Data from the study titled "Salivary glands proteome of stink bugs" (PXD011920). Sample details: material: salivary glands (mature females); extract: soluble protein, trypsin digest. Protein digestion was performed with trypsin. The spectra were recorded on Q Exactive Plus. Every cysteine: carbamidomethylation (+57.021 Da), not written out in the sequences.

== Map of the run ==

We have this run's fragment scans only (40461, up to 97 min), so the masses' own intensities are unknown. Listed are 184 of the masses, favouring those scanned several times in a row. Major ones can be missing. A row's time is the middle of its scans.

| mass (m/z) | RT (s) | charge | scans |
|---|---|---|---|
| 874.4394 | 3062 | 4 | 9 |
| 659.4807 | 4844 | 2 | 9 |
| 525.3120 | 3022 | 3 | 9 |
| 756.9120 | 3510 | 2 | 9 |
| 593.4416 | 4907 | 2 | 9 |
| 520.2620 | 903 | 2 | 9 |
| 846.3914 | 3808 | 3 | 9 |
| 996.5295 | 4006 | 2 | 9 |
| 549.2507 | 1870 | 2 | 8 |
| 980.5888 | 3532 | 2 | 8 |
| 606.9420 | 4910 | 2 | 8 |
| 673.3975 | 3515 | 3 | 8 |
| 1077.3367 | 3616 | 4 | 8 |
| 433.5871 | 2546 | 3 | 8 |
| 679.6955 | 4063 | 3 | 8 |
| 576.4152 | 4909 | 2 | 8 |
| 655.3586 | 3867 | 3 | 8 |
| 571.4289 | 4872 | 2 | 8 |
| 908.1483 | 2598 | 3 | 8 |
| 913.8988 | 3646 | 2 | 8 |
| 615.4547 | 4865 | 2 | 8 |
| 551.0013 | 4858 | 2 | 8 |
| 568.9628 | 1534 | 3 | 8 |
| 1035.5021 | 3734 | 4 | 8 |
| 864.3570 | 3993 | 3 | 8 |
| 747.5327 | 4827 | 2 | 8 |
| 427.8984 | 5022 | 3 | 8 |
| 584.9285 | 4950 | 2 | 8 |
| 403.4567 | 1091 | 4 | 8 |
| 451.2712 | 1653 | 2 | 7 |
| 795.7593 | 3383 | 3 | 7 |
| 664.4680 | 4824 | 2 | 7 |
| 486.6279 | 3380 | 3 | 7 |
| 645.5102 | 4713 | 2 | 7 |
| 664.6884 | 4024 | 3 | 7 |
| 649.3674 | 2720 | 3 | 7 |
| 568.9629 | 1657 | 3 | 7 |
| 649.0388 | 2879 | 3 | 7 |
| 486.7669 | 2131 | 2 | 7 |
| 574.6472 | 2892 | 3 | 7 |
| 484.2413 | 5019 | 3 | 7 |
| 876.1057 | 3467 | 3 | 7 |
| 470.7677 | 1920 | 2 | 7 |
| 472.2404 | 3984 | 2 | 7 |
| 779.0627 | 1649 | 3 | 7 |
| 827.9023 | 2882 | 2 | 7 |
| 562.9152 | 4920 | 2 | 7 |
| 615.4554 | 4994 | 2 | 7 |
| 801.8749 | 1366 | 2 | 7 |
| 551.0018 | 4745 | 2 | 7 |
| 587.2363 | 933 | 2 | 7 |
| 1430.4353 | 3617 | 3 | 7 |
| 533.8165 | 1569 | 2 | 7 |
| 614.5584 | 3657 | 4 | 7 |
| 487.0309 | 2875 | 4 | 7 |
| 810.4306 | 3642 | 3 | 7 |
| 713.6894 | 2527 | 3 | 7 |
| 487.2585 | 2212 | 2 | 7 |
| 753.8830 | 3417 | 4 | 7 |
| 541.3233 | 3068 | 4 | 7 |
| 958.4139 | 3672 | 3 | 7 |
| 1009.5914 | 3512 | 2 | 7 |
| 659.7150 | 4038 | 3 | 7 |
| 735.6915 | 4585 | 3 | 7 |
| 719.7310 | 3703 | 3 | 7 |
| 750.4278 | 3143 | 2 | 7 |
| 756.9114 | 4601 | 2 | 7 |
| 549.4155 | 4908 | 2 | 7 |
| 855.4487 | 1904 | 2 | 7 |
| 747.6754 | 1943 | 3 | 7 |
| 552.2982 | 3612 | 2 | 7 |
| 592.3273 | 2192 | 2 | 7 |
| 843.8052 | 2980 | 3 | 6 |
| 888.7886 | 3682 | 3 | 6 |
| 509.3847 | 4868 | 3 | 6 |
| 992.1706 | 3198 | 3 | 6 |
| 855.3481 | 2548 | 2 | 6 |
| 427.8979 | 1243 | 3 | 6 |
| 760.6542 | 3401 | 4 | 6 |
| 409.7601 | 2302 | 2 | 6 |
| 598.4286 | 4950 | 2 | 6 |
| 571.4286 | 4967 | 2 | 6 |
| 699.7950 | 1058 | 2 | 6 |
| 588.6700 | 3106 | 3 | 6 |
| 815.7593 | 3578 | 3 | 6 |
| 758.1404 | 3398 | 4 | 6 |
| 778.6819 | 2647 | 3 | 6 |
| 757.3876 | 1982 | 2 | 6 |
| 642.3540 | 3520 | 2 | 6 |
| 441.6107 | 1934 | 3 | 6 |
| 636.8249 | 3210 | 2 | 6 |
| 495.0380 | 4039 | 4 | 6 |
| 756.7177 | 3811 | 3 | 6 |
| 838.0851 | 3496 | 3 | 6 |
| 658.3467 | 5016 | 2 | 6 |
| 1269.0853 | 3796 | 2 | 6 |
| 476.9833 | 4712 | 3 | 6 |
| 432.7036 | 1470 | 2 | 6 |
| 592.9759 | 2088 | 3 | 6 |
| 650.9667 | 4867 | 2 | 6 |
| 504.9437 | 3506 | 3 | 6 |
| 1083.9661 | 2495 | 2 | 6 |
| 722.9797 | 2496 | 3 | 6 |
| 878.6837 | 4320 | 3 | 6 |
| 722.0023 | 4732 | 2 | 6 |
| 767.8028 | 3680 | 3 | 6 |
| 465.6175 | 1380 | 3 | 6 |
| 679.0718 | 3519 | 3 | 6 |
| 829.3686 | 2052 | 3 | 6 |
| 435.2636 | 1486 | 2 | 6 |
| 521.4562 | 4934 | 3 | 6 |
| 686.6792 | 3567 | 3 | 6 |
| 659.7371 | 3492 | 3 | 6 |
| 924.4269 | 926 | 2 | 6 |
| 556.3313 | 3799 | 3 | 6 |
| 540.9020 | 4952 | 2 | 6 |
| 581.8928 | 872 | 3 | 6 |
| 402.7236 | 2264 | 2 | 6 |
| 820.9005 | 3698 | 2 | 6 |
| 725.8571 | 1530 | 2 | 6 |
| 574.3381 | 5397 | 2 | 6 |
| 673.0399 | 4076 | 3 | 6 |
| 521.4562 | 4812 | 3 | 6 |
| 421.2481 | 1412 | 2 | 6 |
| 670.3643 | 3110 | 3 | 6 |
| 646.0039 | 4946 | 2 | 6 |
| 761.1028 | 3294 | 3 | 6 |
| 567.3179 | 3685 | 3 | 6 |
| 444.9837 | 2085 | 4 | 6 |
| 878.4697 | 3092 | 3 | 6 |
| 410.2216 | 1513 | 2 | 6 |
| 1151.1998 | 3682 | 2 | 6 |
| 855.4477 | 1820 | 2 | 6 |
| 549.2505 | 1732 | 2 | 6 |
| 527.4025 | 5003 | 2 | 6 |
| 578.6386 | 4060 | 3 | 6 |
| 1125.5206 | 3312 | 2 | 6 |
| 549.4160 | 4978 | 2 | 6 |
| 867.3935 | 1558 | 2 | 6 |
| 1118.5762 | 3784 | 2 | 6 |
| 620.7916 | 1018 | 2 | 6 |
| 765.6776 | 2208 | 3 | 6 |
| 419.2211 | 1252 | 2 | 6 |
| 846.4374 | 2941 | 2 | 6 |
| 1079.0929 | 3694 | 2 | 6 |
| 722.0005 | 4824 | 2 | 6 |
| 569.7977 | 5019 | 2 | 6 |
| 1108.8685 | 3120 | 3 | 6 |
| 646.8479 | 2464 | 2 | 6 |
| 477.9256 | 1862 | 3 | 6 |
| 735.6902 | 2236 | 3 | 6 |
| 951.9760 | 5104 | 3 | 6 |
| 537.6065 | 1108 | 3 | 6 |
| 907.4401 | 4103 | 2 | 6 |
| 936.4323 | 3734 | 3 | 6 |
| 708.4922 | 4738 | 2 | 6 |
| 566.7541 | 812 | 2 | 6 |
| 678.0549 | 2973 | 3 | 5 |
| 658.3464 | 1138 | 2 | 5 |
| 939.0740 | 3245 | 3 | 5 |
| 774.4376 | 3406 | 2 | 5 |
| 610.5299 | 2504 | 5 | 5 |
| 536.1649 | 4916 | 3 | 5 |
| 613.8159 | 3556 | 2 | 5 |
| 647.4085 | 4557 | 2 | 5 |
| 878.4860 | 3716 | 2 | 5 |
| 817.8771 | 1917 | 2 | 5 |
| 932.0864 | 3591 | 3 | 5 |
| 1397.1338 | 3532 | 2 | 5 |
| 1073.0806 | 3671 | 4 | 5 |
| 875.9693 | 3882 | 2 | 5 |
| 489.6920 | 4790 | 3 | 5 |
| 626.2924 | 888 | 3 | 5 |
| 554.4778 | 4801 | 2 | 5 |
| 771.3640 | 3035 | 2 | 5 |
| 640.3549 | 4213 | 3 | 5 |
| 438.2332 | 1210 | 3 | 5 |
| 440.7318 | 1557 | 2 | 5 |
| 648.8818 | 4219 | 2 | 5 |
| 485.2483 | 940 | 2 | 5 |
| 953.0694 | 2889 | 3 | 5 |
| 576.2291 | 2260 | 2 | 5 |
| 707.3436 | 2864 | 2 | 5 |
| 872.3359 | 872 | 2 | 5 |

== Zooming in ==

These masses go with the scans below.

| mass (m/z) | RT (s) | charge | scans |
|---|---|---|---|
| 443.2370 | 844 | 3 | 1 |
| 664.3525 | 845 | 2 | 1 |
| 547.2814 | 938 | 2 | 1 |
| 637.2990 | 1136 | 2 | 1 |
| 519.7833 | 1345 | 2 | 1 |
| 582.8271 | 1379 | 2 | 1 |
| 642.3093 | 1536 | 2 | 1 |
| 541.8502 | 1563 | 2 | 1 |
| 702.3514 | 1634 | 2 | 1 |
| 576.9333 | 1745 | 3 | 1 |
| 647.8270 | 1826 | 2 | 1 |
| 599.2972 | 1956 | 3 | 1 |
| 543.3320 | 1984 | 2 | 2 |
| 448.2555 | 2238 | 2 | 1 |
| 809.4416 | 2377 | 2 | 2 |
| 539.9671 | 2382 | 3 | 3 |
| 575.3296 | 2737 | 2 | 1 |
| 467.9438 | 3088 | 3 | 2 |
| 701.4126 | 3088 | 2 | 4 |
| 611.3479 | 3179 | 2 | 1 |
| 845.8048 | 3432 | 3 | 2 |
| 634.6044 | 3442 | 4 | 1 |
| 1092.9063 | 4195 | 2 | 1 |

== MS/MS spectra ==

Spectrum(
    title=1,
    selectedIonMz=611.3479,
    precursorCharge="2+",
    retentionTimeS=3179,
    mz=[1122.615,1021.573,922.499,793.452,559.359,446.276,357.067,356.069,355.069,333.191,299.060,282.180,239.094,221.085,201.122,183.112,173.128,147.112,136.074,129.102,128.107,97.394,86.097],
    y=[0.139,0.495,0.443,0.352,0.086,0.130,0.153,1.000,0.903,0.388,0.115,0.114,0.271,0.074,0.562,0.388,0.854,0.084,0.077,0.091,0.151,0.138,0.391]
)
Peak assignments: 147.112 [y1+] | 333.191 [y2+] | 446.276 [y3+] | 559.359 [y4+] | 793.452 [y6+] | 922.499 [y7+] | 1021.573 [y8+] | 1122.615 [y9+] | 201.122 [b2+] | 129.102 [y1-H2O+] | 183.112 [b2-H2O+] | 282.180 [b3-H2O+] | 173.128 [a2+] | 86.097 [immonium L/I]
Candidates, best first:
* VTVESFLIWK, 99%

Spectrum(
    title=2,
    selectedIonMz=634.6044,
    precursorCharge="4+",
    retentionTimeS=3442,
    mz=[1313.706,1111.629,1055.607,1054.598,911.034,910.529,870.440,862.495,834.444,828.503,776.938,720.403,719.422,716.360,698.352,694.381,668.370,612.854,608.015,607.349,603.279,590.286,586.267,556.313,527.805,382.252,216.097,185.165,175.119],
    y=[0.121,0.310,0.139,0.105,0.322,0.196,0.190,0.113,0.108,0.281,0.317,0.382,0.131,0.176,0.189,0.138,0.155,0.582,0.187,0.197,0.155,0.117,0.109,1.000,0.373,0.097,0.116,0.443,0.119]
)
Peak assignments: 175.119 [y1+] | 828.503 [y7+] | 1054.598 [y9+] | 527.805 [y9++] | 1111.629 [y10+] | 556.313 [y10++] | 612.854 [y11++] | 720.403 [y13++] | 776.938 [y14++] | 910.529 [y17++] | 607.349 [y17+++] | 603.279 [b5+] | 716.360 [b6+] | 870.440 [b8+] | 668.370 [y12-NH3++] | 698.352 [b6-H2O+] | 216.097 [internal SQ] | 911.034 [y17++ M+1]
Candidates, best first:
* QITEMLPGILSQLGPEGLNQLKR, 90%

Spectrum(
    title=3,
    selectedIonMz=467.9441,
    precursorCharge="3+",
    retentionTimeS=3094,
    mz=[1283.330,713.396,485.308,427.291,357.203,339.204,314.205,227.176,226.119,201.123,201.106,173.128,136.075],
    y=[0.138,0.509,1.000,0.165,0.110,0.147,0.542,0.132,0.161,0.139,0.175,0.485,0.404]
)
Peak assignments: 485.308 [y4+] | 713.396 [y6+] | 357.203 [y6++] | 201.123 [b2+] | 314.205 [b3+] | 427.291 [b4+] | 173.128 [a2+] | 226.119 [internal PQ] | 227.176 [internal II] | 339.204 [internal PQL] | 136.075 [immonium Y]
Candidates, best first:
* SIIIYVPMPQLK, 90%

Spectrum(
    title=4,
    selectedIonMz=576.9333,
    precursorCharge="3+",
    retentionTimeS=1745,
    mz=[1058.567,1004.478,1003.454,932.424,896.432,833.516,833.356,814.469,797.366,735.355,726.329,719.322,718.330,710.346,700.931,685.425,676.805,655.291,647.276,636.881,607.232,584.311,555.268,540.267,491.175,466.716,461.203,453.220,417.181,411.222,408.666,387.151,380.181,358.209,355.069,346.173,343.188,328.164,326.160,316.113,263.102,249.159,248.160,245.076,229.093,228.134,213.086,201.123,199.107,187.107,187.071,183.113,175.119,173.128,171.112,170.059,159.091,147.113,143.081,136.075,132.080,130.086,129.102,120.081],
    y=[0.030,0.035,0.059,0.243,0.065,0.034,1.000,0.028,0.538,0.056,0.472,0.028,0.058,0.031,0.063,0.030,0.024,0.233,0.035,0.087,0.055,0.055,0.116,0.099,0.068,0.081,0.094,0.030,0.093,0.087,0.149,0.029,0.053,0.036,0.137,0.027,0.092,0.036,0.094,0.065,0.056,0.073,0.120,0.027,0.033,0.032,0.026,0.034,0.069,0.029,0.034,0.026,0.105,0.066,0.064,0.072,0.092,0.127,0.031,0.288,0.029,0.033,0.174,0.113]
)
Peak assignments: 147.113 [y1+] | 248.160 [y2+] | 411.222 [y3+] | 540.267 [y4+] | 655.291 [y5+] | 726.329 [y6+] | 797.366 [y7+] | 896.432 [y8+] | 343.188 [b2+] | 555.268 [b4+] | 718.330 [b5+] | 833.356 [b6+] | 417.181 [b6++] | 932.424 [b7+] | 466.716 [b7++] | 1003.454 [b8+] | 129.102 [y1-H2O+] | 130.086 [y1-NH3+] | 326.160 [b2-NH3+] | 408.666 [b6-NH3++] | 143.081 [internal AA] | 171.112 [internal VA] | 187.071 [internal AD] | 213.086 [internal PD] | 245.076 [internal DE] | 316.113 [internal ADE] | 387.151 [internal AADE] | 491.175 [internal PDYD] | 136.075 [immonium Y] | 159.091 [immonium W]
Candidates, best first:
* WRPDYDVAADEYTK, 99%

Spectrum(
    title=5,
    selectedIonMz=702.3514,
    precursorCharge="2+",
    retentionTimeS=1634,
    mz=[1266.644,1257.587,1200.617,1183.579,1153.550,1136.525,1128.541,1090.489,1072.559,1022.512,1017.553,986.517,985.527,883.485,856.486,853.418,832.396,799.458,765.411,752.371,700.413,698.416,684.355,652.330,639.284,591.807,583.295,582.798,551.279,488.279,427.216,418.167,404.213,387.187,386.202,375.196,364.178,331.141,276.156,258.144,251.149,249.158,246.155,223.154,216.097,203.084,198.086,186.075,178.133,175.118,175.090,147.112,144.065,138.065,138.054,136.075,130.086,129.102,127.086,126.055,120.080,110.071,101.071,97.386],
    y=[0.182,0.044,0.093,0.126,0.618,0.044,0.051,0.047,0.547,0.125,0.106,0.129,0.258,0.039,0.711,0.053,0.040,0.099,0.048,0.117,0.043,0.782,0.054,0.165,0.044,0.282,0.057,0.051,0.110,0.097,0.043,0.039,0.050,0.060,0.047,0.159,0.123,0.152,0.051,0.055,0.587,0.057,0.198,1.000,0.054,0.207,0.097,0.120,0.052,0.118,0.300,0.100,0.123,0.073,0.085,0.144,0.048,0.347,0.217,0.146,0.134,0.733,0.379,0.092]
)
Peak assignments: 147.112 [y1+] | 276.156 [y2+] | 404.213 [y3+] | 551.279 [y4+] | 652.330 [y5+] | 765.411 [y6+] | 1022.512 [y8+] | 1153.550 [y9+] | 1266.644 [y10+] | 251.149 [b2+] | 639.284 [b5+] | 752.371 [b6+] | 853.418 [b7+] | 427.216 [b7++] | 1128.541 [b9+] | 1257.587 [b10+] | 129.102 [y1-H2O+] | 130.086 [y1-NH3+] | 258.144 [y2-H2O+] | 386.202 [y3-H2O+] | 387.187 [y3-NH3+] | 1136.525 [y9-NH3+] | 364.178 [b3-H2O+] | 223.154 [a2+] | 101.071 [immonium Q] | 110.071 [immonium H] | 120.080 [immonium F]
Candidates, best first:
* HIMEQLTFQEK, 99%

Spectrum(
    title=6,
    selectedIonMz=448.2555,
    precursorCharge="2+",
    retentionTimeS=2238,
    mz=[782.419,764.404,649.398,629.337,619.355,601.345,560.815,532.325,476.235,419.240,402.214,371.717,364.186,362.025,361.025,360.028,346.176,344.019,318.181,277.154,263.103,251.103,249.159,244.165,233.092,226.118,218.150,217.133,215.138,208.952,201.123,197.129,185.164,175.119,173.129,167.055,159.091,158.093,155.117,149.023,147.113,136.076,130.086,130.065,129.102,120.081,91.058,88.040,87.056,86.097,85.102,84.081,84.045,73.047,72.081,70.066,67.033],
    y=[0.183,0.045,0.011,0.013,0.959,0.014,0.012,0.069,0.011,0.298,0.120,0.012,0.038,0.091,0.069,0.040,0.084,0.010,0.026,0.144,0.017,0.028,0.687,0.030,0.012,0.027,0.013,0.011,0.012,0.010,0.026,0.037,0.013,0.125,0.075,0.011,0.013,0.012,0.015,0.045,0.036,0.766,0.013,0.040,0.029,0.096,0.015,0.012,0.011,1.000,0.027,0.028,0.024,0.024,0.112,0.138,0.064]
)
Peak assignments: 175.119 [y1+] | 419.240 [y3+] | 532.325 [y4+] | 619.355 [y5+] | 782.419 [y6+] | 277.154 [b2+] | 364.186 [b3+] | 158.093 [y1-NH3+] | 402.214 [y3-NH3+] | 601.345 [y5-H2O+] | 764.404 [y6-H2O+] | 346.176 [b3-H2O+] | 249.159 [a2+] | 173.129 [internal SL-CO] | 201.123 [internal SL] | 233.092 [internal YS-H2O] | 251.103 [internal YS] | 70.066 [immonium P] | 86.097 [immonium L/I] | 120.081 [immonium F] | 136.076 [immonium Y]
Candidates, best first:
* LYSLPFR, 98%

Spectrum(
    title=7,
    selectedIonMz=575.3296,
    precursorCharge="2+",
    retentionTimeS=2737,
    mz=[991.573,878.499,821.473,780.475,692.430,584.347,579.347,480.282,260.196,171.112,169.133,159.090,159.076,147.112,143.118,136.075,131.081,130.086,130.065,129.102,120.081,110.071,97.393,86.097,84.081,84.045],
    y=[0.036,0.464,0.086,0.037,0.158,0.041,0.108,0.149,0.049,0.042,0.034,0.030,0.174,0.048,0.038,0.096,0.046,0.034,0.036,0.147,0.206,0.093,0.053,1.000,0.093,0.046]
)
Peak assignments: 147.112 [y1+] | 260.196 [y2+] | 480.282 [y4+] | 579.347 [y5+] | 692.430 [y6+] | 821.473 [y7+] | 878.499 [y8+] | 991.573 [y9+] | 159.076 [b2+] | 129.102 [y1-H2O+] | 130.086 [y1-NH3+] | 131.081 [a2+] | 143.118 [internal GL-CO] | 171.112 [internal GL] | 84.045 [immonium E-H2O] | 84.081 [immonium K-NH3] | 86.097 [immonium L/I] | 136.075 [immonium Y]
Candidates, best first:
* TGLGELVGYLK, 99%

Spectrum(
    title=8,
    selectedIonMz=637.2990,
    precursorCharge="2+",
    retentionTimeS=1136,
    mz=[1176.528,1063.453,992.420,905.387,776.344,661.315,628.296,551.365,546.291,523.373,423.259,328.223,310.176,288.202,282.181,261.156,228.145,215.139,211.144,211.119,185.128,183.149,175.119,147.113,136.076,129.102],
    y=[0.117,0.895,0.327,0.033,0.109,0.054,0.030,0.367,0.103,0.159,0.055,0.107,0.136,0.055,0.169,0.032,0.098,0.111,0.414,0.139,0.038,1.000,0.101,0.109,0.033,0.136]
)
Peak assignments: 175.119 [y1+] | 288.202 [y2+] | 546.291 [y4+] | 661.315 [y5+] | 776.344 [y6+] | 905.387 [y7+] | 992.420 [y8+] | 1063.453 [y9+] | 1176.528 [y10+] | 211.144 [b2+] | 282.181 [b3+] | 183.149 [a2+] | 628.296 [parent-H2O++] | 185.128 [internal IA]
Candidates, best first:
* PIASEDDEELR, 99%

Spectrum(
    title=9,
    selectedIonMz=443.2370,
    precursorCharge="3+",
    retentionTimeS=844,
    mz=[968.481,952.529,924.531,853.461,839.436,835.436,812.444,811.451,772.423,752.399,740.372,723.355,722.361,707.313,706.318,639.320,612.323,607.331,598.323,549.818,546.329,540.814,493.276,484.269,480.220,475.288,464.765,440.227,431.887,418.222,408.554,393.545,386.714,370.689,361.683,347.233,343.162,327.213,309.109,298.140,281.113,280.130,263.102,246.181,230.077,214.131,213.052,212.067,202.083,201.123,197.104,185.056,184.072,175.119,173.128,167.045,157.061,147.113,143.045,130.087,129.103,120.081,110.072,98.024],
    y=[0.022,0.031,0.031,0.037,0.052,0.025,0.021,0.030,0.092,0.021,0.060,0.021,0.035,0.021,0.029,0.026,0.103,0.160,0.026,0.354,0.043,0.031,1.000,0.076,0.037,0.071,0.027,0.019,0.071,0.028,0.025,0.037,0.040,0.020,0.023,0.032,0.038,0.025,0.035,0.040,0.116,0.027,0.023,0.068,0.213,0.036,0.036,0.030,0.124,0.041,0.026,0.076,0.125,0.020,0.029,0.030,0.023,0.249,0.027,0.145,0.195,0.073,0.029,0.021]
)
Peak assignments: 147.113 [y1+] | 246.181 [y2+] | 347.233 [y3+] | 475.288 [y5+] | 546.329 [y6+] | 772.423 [y8+] | 386.714 [y8++] | 464.765 [y9++] | 493.276 [y10++] | 549.818 [y11++] | 607.331 [y12++] | 230.077 [b2+] | 343.162 [b3+] | 129.103 [y1-H2O+] | 130.087 [y1-NH3+] | 201.123 [y4-NH3++] | 484.269 [y10-H2O++] | 540.814 [y11-H2O++] | 598.323 [y12-H2O++] | 212.067 [b2-H2O+] | 213.052 [b2-NH3+] | 202.083 [a2+] | 214.131 [internal GR] | 280.130 [internal PEA-H2O] | 298.140 [internal PEA] | 327.213 [internal IGR] | 440.227 [internal GRPE]
Candidates, best first:
* NDIGRPEAGATVK, 99%

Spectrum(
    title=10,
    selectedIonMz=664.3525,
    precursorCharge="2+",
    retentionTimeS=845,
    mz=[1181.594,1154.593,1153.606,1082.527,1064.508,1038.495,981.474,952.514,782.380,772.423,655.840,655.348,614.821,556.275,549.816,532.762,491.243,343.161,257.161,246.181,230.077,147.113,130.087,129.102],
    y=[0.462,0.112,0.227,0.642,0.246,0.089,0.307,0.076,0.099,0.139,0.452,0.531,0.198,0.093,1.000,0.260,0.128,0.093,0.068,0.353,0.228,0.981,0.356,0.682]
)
The same neutral mass as scan 9, at another charge and at about the same time. The peaks in common include scan 9's b2+, b3+, y1+, y2+, y8+ and y11++.
Peak assignments: 147.113 [y1+] | 246.181 [y2+] | 772.423 [y8+] | 549.816 [y11++] | 230.077 [b2+] | 343.161 [b3+] | 782.380 [b7+] | 981.474 [b10+] | 491.243 [b10++] | 1082.527 [b11+] | 1181.594 [b12+] | 129.102 [y1-H2O+] | 130.087 [y1-NH3+] | 1064.508 [b11-H2O+] | 532.762 [b11-H2O++] | 655.348 [parent-H2O++] | 655.840 [parent-NH3++]
Candidates, best first:
* NDIGRPEAGATVK, 99%

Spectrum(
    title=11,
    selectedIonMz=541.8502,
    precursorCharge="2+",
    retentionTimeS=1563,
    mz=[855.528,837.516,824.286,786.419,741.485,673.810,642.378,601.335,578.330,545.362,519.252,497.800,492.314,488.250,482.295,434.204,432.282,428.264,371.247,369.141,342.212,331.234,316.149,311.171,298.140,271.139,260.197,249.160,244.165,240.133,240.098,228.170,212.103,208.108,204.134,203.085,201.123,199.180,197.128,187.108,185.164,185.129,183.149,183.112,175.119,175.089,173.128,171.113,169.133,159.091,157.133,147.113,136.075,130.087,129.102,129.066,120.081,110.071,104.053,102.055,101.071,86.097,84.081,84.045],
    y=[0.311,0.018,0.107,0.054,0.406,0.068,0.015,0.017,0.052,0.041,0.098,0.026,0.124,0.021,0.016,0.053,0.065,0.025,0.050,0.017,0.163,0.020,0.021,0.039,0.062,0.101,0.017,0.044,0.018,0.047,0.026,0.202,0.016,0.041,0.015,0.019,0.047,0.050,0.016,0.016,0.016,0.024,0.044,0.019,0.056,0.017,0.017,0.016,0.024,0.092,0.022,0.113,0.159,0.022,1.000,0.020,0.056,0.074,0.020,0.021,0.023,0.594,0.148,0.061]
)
Peak assignments: 147.113 [y1+] | 260.197 [y2+] | 331.234 [y3+] | 432.282 [y4+] | 545.362 [y5+] | 741.485 [y7+] | 371.247 [y7++] | 855.528 [y8+] | 428.264 [y8++] | 492.314 [y9++] | 228.170 [b2+] | 342.212 [b3+] | 129.102 [y1-H2O+] | 130.087 [y1-NH3+] | 837.516 [y8-H2O+] | 157.133 [internal AL-CO] | 169.133 [internal PV-CO] | 185.129 [internal AL] | 197.128 [internal PV] | 212.103 [internal NP] | 311.171 [internal NPV] | 482.295 [internal PVLTA] | 84.081 [immonium K-NH3] | 86.097 [immonium L/I]
Candidates, best first:
* VKNPVLTALK, 99%

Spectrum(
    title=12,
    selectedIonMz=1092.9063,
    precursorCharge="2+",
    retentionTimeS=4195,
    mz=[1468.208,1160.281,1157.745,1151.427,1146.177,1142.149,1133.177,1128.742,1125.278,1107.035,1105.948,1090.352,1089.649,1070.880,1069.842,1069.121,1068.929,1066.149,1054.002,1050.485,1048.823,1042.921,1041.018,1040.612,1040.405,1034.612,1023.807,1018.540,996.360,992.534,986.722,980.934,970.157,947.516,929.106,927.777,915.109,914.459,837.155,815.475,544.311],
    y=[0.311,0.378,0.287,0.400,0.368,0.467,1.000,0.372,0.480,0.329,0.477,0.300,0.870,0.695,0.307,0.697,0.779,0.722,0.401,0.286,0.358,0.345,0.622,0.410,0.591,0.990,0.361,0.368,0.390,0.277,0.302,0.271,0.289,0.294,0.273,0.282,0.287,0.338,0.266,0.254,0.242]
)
Peak assignments: none made
Candidates, best first: not identified

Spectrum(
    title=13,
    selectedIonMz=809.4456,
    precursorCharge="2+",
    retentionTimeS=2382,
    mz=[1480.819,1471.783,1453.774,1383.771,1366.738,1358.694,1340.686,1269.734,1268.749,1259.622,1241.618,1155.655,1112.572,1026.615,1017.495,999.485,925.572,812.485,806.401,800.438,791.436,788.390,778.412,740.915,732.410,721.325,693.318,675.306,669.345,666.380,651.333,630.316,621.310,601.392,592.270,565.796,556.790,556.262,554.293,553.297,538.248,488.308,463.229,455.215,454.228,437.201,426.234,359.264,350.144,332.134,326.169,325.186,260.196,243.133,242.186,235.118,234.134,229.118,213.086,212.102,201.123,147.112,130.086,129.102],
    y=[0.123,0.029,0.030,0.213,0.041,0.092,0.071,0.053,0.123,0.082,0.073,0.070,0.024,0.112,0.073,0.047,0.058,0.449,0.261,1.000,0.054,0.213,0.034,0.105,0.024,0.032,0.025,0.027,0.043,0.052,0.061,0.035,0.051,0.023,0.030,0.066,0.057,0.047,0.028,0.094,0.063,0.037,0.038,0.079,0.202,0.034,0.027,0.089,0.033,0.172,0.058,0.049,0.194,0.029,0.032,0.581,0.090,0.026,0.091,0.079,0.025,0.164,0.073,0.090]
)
Peak assignments: 147.112 [y1+] | 260.196 [y2+] | 359.264 [y3+] | 488.308 [y4+] | 601.392 [y5+] | 812.485 [y7+] | 925.572 [y8+] | 1026.615 [y9+] | 1155.655 [y10+] | 1268.749 [y11+] | 1383.771 [y12+] | 1480.819 [y13+] | 740.915 [y13++] | 235.118 [b2+] | 350.144 [b3+] | 463.229 [b4+] | 592.270 [b5+] | 693.318 [b6+] | 806.401 [b7+] | 1017.495 [b9+] | 565.796 [b10++] | 1259.622 [b11+] | 630.316 [b11++] | 1358.694 [b12+] | 1471.783 [b13+] | 129.102 [y1-H2O+] | 130.086 [y1-NH3+] | 242.186 [y2-H2O+] | 1366.738 [y12-NH3+] | 332.134 [b3-H2O+] | 675.306 [b6-H2O+] | 788.390 [b7-H2O+] | 999.485 [b9-H2O+] | 1112.572 [b10-H2O+] | 556.790 [b10-H2O++] | 1241.618 [b11-H2O+] | 621.310 [b11-H2O++] | 1340.686 [b12-H2O+] | 1453.774 [b13-H2O+] | 778.412 [a7+] | 800.438 [parent-H2O++] | 201.123 [internal DL-CO] | 212.102 [internal PN] | 213.086 [internal PD] | 229.118 [internal DL] | 243.133 [internal LE] | 325.186 [internal IPN] | 326.169 [internal PDL] | 426.234 [internal TIPN] | 454.228 [internal PNLE] | 455.215 [internal PDLE] | 553.297 [internal PNLEV] | 556.262 [internal PDLET] | 666.380 [internal PNLEVI] | 669.345 [internal PDLETI]
Candidates, best first:
* HPDLETIPNLEVIK, 99%

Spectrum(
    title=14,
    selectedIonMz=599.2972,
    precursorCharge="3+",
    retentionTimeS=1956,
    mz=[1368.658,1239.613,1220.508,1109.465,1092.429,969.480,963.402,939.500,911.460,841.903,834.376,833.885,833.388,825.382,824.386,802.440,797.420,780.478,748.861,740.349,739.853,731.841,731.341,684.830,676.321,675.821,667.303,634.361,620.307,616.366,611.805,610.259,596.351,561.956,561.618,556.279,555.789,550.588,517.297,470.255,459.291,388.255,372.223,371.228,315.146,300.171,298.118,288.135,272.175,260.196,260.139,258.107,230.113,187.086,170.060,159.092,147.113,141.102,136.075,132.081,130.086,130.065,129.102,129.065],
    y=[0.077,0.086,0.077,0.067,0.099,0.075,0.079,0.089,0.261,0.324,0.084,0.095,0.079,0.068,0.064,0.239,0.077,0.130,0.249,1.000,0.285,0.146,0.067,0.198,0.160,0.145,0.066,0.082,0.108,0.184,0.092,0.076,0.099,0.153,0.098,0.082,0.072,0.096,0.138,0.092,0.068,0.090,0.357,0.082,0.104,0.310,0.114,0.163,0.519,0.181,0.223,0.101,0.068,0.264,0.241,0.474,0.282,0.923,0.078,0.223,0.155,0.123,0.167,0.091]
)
Peak assignments: 147.113 [y1+] | 260.196 [y2+] | 388.255 [y3+] | 517.297 [y4+] | 616.366 [y5+] | 802.440 [y6+] | 939.500 [y7+] | 470.255 [y7++] | 555.789 [y9++] | 1239.613 [y10+] | 620.307 [y10++] | 1368.658 [y11+] | 684.830 [y11++] | 748.861 [y12++] | 841.903 [y13++] | 300.171 [b2+] | 825.382 [b13++] | 129.102 [y1-H2O+] | 130.086 [y1-NH3+] | 371.228 [y3-NH3+] | 675.821 [y11-H2O++] | 676.321 [y11-NH3++] | 739.853 [y12-H2O++] | 740.349 [y12-NH3++] | 833.388 [y13-NH3++] | 272.175 [a2+] | 230.113 [internal QE-CO] | 258.107 [internal QE] | 315.146 [internal WQ] | 159.092 [immonium W] | 833.885 [y13-NH3++ M+1]
Candidates, best first:
* IWQEEGNHWVEQIK, 99%

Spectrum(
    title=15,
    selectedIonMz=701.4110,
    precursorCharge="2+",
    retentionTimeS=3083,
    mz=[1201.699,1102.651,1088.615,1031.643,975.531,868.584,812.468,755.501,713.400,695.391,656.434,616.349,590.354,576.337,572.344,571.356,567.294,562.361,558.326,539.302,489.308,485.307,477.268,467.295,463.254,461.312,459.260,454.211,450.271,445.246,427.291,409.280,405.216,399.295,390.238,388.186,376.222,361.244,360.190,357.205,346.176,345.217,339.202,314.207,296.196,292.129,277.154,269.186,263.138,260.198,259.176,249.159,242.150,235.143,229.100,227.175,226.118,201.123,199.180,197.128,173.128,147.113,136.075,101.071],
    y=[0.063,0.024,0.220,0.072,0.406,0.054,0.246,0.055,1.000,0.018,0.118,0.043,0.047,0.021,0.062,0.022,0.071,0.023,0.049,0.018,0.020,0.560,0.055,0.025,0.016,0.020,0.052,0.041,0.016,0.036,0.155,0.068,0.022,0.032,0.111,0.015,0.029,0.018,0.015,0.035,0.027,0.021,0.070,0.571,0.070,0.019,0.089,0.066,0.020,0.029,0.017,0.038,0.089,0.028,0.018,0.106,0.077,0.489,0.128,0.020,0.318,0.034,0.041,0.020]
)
Same neutral mass as scan 3, in a different charge state and at about the same time. Recurring here: scan 3's b2+, b3+, b4+, y4+, y6+ and y6++.
Peak assignments: 147.113 [y1+] | 260.198 [y2+] | 485.307 [y4+] | 616.349 [y5+] | 713.400 [y6+] | 357.205 [y6++] | 812.468 [y7+] | 975.531 [y8+] | 1088.615 [y9+] | 1201.699 [y10+] | 201.123 [b2+] | 314.207 [b3+] | 427.291 [b4+] | 590.354 [b5+] | 467.295 [y4-H2O+] | 296.196 [b3-H2O+] | 409.280 [b4-H2O+] | 572.344 [b5-H2O+] | 173.128 [a2+] | 399.295 [a4+] | 562.361 [a5+] | 197.128 [internal VP] | 199.180 [internal II-CO] | 226.118 [internal PQ] | 227.175 [internal II] | 229.100 [internal PM] | 235.143 [internal YV-CO] | 242.150 [internal QL] | 249.159 [internal IY-CO] | 263.138 [internal YV] | 277.154 [internal IY] | 339.202 [internal PQL] | 360.190 [internal YVP] | 376.222 [internal IYV] | 390.238 [internal IIY] | 454.211 [internal PMPQ] | 489.308 [internal IIYV] | 567.294 [internal PMPQL] | 101.071 [immonium Q] | 136.075 [immonium Y]
Candidates, best first:
* SIIIYVPMPQLK, 99%

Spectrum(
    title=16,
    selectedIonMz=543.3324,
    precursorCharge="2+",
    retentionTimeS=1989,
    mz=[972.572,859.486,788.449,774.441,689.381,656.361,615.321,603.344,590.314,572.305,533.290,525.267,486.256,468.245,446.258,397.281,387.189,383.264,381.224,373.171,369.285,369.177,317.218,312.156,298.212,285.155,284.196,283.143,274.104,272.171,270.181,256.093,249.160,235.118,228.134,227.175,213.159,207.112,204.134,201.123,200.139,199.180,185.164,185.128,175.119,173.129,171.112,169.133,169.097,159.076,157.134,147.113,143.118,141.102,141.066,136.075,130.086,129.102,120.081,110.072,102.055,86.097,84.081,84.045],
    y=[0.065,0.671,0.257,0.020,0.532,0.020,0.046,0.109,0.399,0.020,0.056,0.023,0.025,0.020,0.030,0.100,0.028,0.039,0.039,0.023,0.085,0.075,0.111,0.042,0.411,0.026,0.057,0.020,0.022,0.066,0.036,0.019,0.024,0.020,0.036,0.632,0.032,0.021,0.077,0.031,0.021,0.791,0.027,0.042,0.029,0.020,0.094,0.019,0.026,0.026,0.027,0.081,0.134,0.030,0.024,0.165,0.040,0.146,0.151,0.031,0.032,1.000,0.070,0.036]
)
Peak assignments: 147.113 [y1+] | 204.134 [y2+] | 317.218 [y3+] | 446.258 [y4+] | 533.290 [y5+] | 590.314 [y6+] | 689.381 [y7+] | 788.449 [y8+] | 859.486 [y9+] | 972.572 [y10+] | 227.175 [b2+] | 298.212 [b3+] | 397.281 [b4+] | 129.102 [y1-H2O+] | 130.086 [y1-NH3+] | 572.305 [y6-H2O+] | 199.180 [a2+] | 369.285 [a4+] | 143.118 [internal AV-CO] | 157.134 [internal LA-CO] | 171.112 [internal AV] | 185.128 [internal LA] | 256.093 [internal GSE-H2O] | 270.181 [internal AVV] | 274.104 [internal GSE] | 284.196 [internal LAV] | 373.171 [internal VGSE] | 383.264 [internal LAVV] | 387.189 [internal GSEL] | 84.045 [immonium E-H2O] | 84.081 [immonium K-NH3] | 86.097 [immonium L/I] | 102.055 [immonium E]
Candidates, best first:
* LLAVVGSELGK, 99%

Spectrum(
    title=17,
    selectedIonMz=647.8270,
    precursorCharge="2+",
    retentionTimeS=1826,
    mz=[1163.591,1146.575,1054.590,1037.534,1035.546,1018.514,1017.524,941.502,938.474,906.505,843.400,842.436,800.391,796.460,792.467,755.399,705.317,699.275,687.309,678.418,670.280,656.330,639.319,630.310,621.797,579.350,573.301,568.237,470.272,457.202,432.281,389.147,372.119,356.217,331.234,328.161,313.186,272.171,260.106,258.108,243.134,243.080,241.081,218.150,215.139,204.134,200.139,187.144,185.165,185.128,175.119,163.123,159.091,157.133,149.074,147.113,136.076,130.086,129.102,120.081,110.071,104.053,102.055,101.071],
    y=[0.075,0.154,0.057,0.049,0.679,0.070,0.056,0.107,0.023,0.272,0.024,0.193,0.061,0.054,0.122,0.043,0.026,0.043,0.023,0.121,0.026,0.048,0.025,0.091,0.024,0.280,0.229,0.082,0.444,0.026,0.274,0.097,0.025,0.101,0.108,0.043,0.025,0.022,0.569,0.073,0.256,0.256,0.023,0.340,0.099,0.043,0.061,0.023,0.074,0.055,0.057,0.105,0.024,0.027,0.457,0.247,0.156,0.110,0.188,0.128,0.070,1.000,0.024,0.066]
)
Peak assignments: 147.113 [y1+] | 218.150 [y2+] | 331.234 [y3+] | 432.281 [y4+] | 579.350 [y5+] | 678.418 [y6+] | 792.467 [y7+] | 906.505 [y8+] | 1035.546 [y9+] | 260.106 [b2+] | 389.147 [b3+] | 129.102 [y1-H2O+] | 130.086 [y1-NH3+] | 200.139 [y2-H2O+] | 1018.514 [y9-NH3+] | 1146.575 [y10-NH3+] | 573.301 [y10-H2O++] | 243.080 [b2-NH3+] | 372.119 [b3-NH3+] | 699.275 [b6-NH3+] | 639.319 [parent-NH3++] | 157.133 [internal IA-CO] | 185.128 [internal IA] | 187.144 [internal TI-CO] | 215.139 [internal TI] | 258.108 [internal QE] | 328.161 [internal NNV] | 457.202 [internal ENNV] | 101.071 [immonium Q] | 102.055 [immonium E] | 104.053 [immonium M] | 120.081 [immonium F]
Candidates, best first:
* MQENNVFTIAK, 99%

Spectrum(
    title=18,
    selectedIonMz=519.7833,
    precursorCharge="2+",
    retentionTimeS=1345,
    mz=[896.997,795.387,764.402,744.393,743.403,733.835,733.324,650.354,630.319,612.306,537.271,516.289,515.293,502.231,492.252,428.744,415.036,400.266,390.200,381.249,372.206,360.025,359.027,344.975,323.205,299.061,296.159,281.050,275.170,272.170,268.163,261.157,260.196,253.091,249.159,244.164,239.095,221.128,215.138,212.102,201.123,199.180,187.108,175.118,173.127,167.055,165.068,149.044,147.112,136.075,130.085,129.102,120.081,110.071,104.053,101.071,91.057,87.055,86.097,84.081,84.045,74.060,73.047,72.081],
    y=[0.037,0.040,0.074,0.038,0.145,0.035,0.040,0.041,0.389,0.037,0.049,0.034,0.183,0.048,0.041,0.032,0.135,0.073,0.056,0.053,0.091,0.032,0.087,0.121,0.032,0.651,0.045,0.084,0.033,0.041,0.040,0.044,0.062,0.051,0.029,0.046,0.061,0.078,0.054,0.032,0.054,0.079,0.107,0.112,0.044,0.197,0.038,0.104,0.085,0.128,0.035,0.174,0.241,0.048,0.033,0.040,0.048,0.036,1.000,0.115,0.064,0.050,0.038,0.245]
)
Peak assignments: 147.112 [y1+] | 244.164 [y2+] | 400.266 [y3+] | 515.293 [y4+] | 630.319 [y5+] | 743.403 [y6+] | 372.206 [y6++] | 428.744 [y7++] | 296.159 [b3+] | 795.387 [b7+] | 129.102 [y1-H2O+] | 130.085 [y1-NH3+] | 612.306 [y5-H2O+] | 165.068 [b2-H2O+] | 84.045 [a1+] | 268.163 [a3+] | 84.081 [immonium K-NH3] | 86.097 [immonium L/I] | 101.071 [immonium Q]
Candidates, best first:
* (pyro)-QALIDDRPK, 99%

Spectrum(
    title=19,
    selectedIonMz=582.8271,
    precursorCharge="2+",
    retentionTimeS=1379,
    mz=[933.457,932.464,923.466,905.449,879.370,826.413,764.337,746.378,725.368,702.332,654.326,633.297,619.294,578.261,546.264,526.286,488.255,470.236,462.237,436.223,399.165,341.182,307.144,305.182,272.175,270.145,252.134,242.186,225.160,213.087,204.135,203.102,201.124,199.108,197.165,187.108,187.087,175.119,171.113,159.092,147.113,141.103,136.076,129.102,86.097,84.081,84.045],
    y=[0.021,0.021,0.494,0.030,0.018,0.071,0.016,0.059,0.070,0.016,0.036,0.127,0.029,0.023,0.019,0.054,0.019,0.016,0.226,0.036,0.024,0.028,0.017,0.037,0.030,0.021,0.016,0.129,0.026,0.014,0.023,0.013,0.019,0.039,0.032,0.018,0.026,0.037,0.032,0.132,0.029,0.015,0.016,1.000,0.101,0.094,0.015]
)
Peak assignments: none made
Candidates, best first: none found

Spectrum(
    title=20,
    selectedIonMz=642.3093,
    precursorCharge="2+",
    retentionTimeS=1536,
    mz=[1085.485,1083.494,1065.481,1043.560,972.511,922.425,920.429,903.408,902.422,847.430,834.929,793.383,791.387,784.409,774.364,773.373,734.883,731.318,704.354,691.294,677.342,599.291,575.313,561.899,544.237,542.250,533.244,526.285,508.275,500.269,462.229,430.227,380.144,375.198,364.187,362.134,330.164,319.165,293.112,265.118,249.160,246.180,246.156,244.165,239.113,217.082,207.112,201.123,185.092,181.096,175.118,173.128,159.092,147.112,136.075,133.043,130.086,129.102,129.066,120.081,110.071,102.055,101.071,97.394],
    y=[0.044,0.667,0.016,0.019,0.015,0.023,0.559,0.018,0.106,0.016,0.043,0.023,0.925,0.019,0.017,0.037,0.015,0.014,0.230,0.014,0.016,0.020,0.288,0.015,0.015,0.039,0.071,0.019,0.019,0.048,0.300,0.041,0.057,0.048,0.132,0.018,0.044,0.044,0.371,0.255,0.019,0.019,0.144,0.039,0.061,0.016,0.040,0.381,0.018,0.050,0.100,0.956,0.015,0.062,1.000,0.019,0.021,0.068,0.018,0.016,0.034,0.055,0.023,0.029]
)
Peak assignments: 175.118 [y1+] | 246.156 [y2+] | 375.198 [y3+] | 462.229 [y4+] | 575.313 [y5+] | 704.354 [y6+] | 791.387 [y7+] | 920.429 [y8+] | 1083.494 [y9+] | 542.250 [y9++] | 201.123 [b2+] | 364.187 [b3+] | 773.373 [y7-H2O+] | 774.364 [y7-NH3+] | 902.422 [y8-H2O+] | 903.408 [y8-NH3+] | 1065.481 [y9-H2O+] | 533.244 [y9-H2O++] | 691.294 [b6-H2O+] | 173.128 [a2+] | 217.082 [internal ES] | 265.118 [internal YE-CO] | 293.112 [internal YE] | 330.164 [internal SEL] | 362.134 [internal YES-H2O] | 380.144 [internal YES] | 102.055 [immonium E] | 136.075 [immonium Y]
Candidates, best first:
* SLYESELSEAR, 99%

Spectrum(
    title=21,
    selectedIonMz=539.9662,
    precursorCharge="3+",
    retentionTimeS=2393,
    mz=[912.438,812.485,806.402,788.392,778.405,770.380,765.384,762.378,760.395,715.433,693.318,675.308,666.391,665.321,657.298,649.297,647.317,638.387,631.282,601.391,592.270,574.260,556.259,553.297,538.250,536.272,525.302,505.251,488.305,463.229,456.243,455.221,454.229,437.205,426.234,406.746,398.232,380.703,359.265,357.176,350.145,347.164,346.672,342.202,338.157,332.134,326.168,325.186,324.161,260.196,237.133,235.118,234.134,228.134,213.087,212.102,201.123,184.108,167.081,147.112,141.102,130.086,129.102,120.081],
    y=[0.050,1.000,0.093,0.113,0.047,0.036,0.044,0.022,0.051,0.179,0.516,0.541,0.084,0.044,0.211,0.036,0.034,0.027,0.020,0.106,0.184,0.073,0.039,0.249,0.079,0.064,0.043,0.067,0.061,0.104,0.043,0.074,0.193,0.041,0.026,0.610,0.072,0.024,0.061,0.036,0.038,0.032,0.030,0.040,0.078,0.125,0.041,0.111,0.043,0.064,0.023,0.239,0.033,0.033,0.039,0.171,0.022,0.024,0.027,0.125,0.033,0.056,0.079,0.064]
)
The same neutral mass as scan 13, in a different charge state and at about the same time. The peaks in common include scan 13's b6+, b7+, y1+, y2+, y3+, y4+, y5+ and y7+.
Peak assignments: 147.112 [y1+] | 260.196 [y2+] | 359.265 [y3+] | 488.305 [y4+] | 601.391 [y5+] | 715.433 [y6+] | 812.485 [y7+] | 406.746 [y7++] | 235.118 [b2+] | 350.145 [b3+] | 463.229 [b4+] | 592.270 [b5+] | 693.318 [b6+] | 347.164 [b6++] | 806.402 [b7+] | 129.102 [y1-H2O+] | 130.086 [y1-NH3+] | 398.232 [y7-NH3++] | 332.134 [b3-H2O+] | 574.260 [b5-H2O+] | 675.308 [b6-H2O+] | 338.157 [b6-H2O++] | 788.392 [b7-H2O+] | 665.321 [a6+] | 778.405 [a7+] | 184.108 [internal PN-CO] | 212.102 [internal PN] | 213.087 [internal PD] | 228.134 [internal NL] | 325.186 [internal IPN] | 326.168 [internal PDL] | 342.202 [internal LEV] | 357.176 [internal NLE] | 426.234 [internal TIPN] | 454.229 [internal PNLE] | 456.243 [internal NLEV] | 553.297 [internal PNLEV] | 556.259 [internal PDLET]
Candidates, best first:
* HPDLETIPNLEVIK, 99%

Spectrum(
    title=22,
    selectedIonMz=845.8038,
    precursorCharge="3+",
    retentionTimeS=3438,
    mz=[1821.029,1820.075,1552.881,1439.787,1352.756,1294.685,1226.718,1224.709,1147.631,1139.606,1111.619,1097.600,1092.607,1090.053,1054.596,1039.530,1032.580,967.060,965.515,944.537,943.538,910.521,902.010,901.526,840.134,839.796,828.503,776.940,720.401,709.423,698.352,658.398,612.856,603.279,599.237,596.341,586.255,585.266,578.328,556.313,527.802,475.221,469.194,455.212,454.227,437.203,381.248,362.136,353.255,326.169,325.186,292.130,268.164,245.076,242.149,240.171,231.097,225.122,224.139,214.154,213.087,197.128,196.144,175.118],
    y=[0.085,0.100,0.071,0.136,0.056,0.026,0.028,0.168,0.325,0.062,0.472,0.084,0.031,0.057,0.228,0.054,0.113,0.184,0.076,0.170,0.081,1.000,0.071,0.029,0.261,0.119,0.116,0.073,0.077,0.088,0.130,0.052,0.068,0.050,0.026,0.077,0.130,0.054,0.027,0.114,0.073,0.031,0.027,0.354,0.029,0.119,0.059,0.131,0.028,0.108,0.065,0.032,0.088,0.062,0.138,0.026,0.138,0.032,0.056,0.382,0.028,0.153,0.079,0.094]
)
Same neutral mass as scan 2, at another charge and at about the same time. The peaks in common include scan 2's y9+, y9++, y10+, y10++, y11++, y13++, y14++ and y17++.
Peak assignments: 175.118 [y1+] | 658.398 [y5+] | 828.503 [y7+] | 1054.596 [y9+] | 527.802 [y9++] | 1111.619 [y10+] | 556.313 [y10++] | 1224.709 [y11+] | 612.856 [y11++] | 1352.756 [y12+] | 1439.787 [y13+] | 720.401 [y13++] | 1552.881 [y14+] | 776.940 [y14++] | 910.521 [y17++] | 967.060 [y18++] | 1032.580 [y19++] | 1147.631 [y21++] | 242.149 [b2+] | 603.279 [b5+] | 902.010 [y17-NH3++] | 224.139 [b2-H2O+] | 225.122 [b2-NH3+] | 325.186 [b3-H2O+] | 326.169 [b3-NH3+] | 454.227 [b4-H2O+] | 455.212 [b4-NH3+] | 585.266 [b5-H2O+] | 586.255 [b5-NH3+] | 698.352 [b6-H2O+] | 965.515 [b9-H2O+] | 214.154 [a2+] | 839.796 [parent-H2O+++] | 213.087 [internal TE-H2O] | 231.097 [internal TE] | 268.164 [internal LPG] | 362.136 [internal TEM] | 381.248 [internal LPGI] | 475.221 [internal ITEM] | 596.341 [internal PGILSQ] | 840.134 [parent-H2O+++ M+1]
Candidates, best first:
* QITEMLPGILSQLGPEGLNQLKR, 99%

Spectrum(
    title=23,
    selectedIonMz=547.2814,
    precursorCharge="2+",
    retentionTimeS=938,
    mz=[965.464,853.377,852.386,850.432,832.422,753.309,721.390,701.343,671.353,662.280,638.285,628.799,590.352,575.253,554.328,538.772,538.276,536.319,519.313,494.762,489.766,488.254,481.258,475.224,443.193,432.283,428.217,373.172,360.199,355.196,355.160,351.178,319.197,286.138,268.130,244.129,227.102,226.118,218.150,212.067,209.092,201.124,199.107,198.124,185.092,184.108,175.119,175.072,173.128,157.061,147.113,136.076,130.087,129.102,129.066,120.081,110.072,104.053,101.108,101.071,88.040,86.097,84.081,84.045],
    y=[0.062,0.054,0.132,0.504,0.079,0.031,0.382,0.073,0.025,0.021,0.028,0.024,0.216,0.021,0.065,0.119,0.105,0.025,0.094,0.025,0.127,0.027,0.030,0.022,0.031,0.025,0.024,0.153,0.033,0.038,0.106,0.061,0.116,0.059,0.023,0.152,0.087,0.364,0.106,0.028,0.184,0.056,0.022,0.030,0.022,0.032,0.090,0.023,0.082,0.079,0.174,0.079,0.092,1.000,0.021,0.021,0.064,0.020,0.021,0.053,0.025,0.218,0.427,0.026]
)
Peak assignments: 147.113 [y1+] | 218.150 [y2+] | 319.197 [y3+] | 432.283 [y4+] | 519.313 [y5+] | 590.352 [y6+] | 721.390 [y7+] | 850.432 [y8+] | 489.766 [y9++] | 244.129 [b2+] | 373.172 [b3+] | 575.253 [b5+] | 662.280 [b6+] | 129.102 [y1-H2O+] | 130.087 [y1-NH3+] | 201.124 [y2-NH3+] | 832.422 [y8-H2O+] | 481.258 [y9-NH3++] | 226.118 [b2-H2O+] | 227.102 [b2-NH3+] | 355.160 [b3-H2O+] | 88.040 [a1+] | 538.276 [parent-H2O++] | 538.772 [parent-NH3++] | 84.045 [immonium E-H2O] | 84.081 [immonium K-NH3] | 86.097 [immonium L/I] | 101.108 [immonium K] | 104.053 [immonium M]
Candidates, best first:
* DKEMASLTAK, 99%

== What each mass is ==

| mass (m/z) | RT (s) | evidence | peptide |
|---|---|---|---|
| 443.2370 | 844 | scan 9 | NDIGRPEAGATVK |
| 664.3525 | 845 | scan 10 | NDIGRPEAGATVK |
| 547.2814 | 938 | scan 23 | DKEMASLTAK |
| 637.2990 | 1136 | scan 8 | PIASEDDEELR |
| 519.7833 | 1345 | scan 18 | (pyro)-QALIDDRPK |
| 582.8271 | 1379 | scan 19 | unassigned |
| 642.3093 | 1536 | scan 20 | SLYESELSEAR |
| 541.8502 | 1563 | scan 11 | VKNPVLTALK |
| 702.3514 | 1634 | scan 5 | HIMEQLTFQEK |
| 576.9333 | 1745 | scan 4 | WRPDYDVAADEYTK |
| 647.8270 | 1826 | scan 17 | MQENNVFTIAK |
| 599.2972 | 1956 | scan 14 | IWQEEGNHWVEQIK |
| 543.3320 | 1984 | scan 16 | LLAVVGSELGK |
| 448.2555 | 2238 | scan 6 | LYSLPFR |
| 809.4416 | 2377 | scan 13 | HPDLETIPNLEVIK |
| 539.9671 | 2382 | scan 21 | HPDLETIPNLEVIK |
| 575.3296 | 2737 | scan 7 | TGLGELVGYLK |
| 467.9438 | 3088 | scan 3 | SIIIYVPMPQLK |
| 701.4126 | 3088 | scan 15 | SIIIYVPMPQLK |
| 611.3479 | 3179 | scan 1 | VTVESFLIWK |
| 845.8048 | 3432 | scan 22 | QITEMLPGILSQLGPEGLNQLKR |
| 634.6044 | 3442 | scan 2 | QITEMLPGILSQLGPEGLNQLKR |
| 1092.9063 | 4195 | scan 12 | unassigned |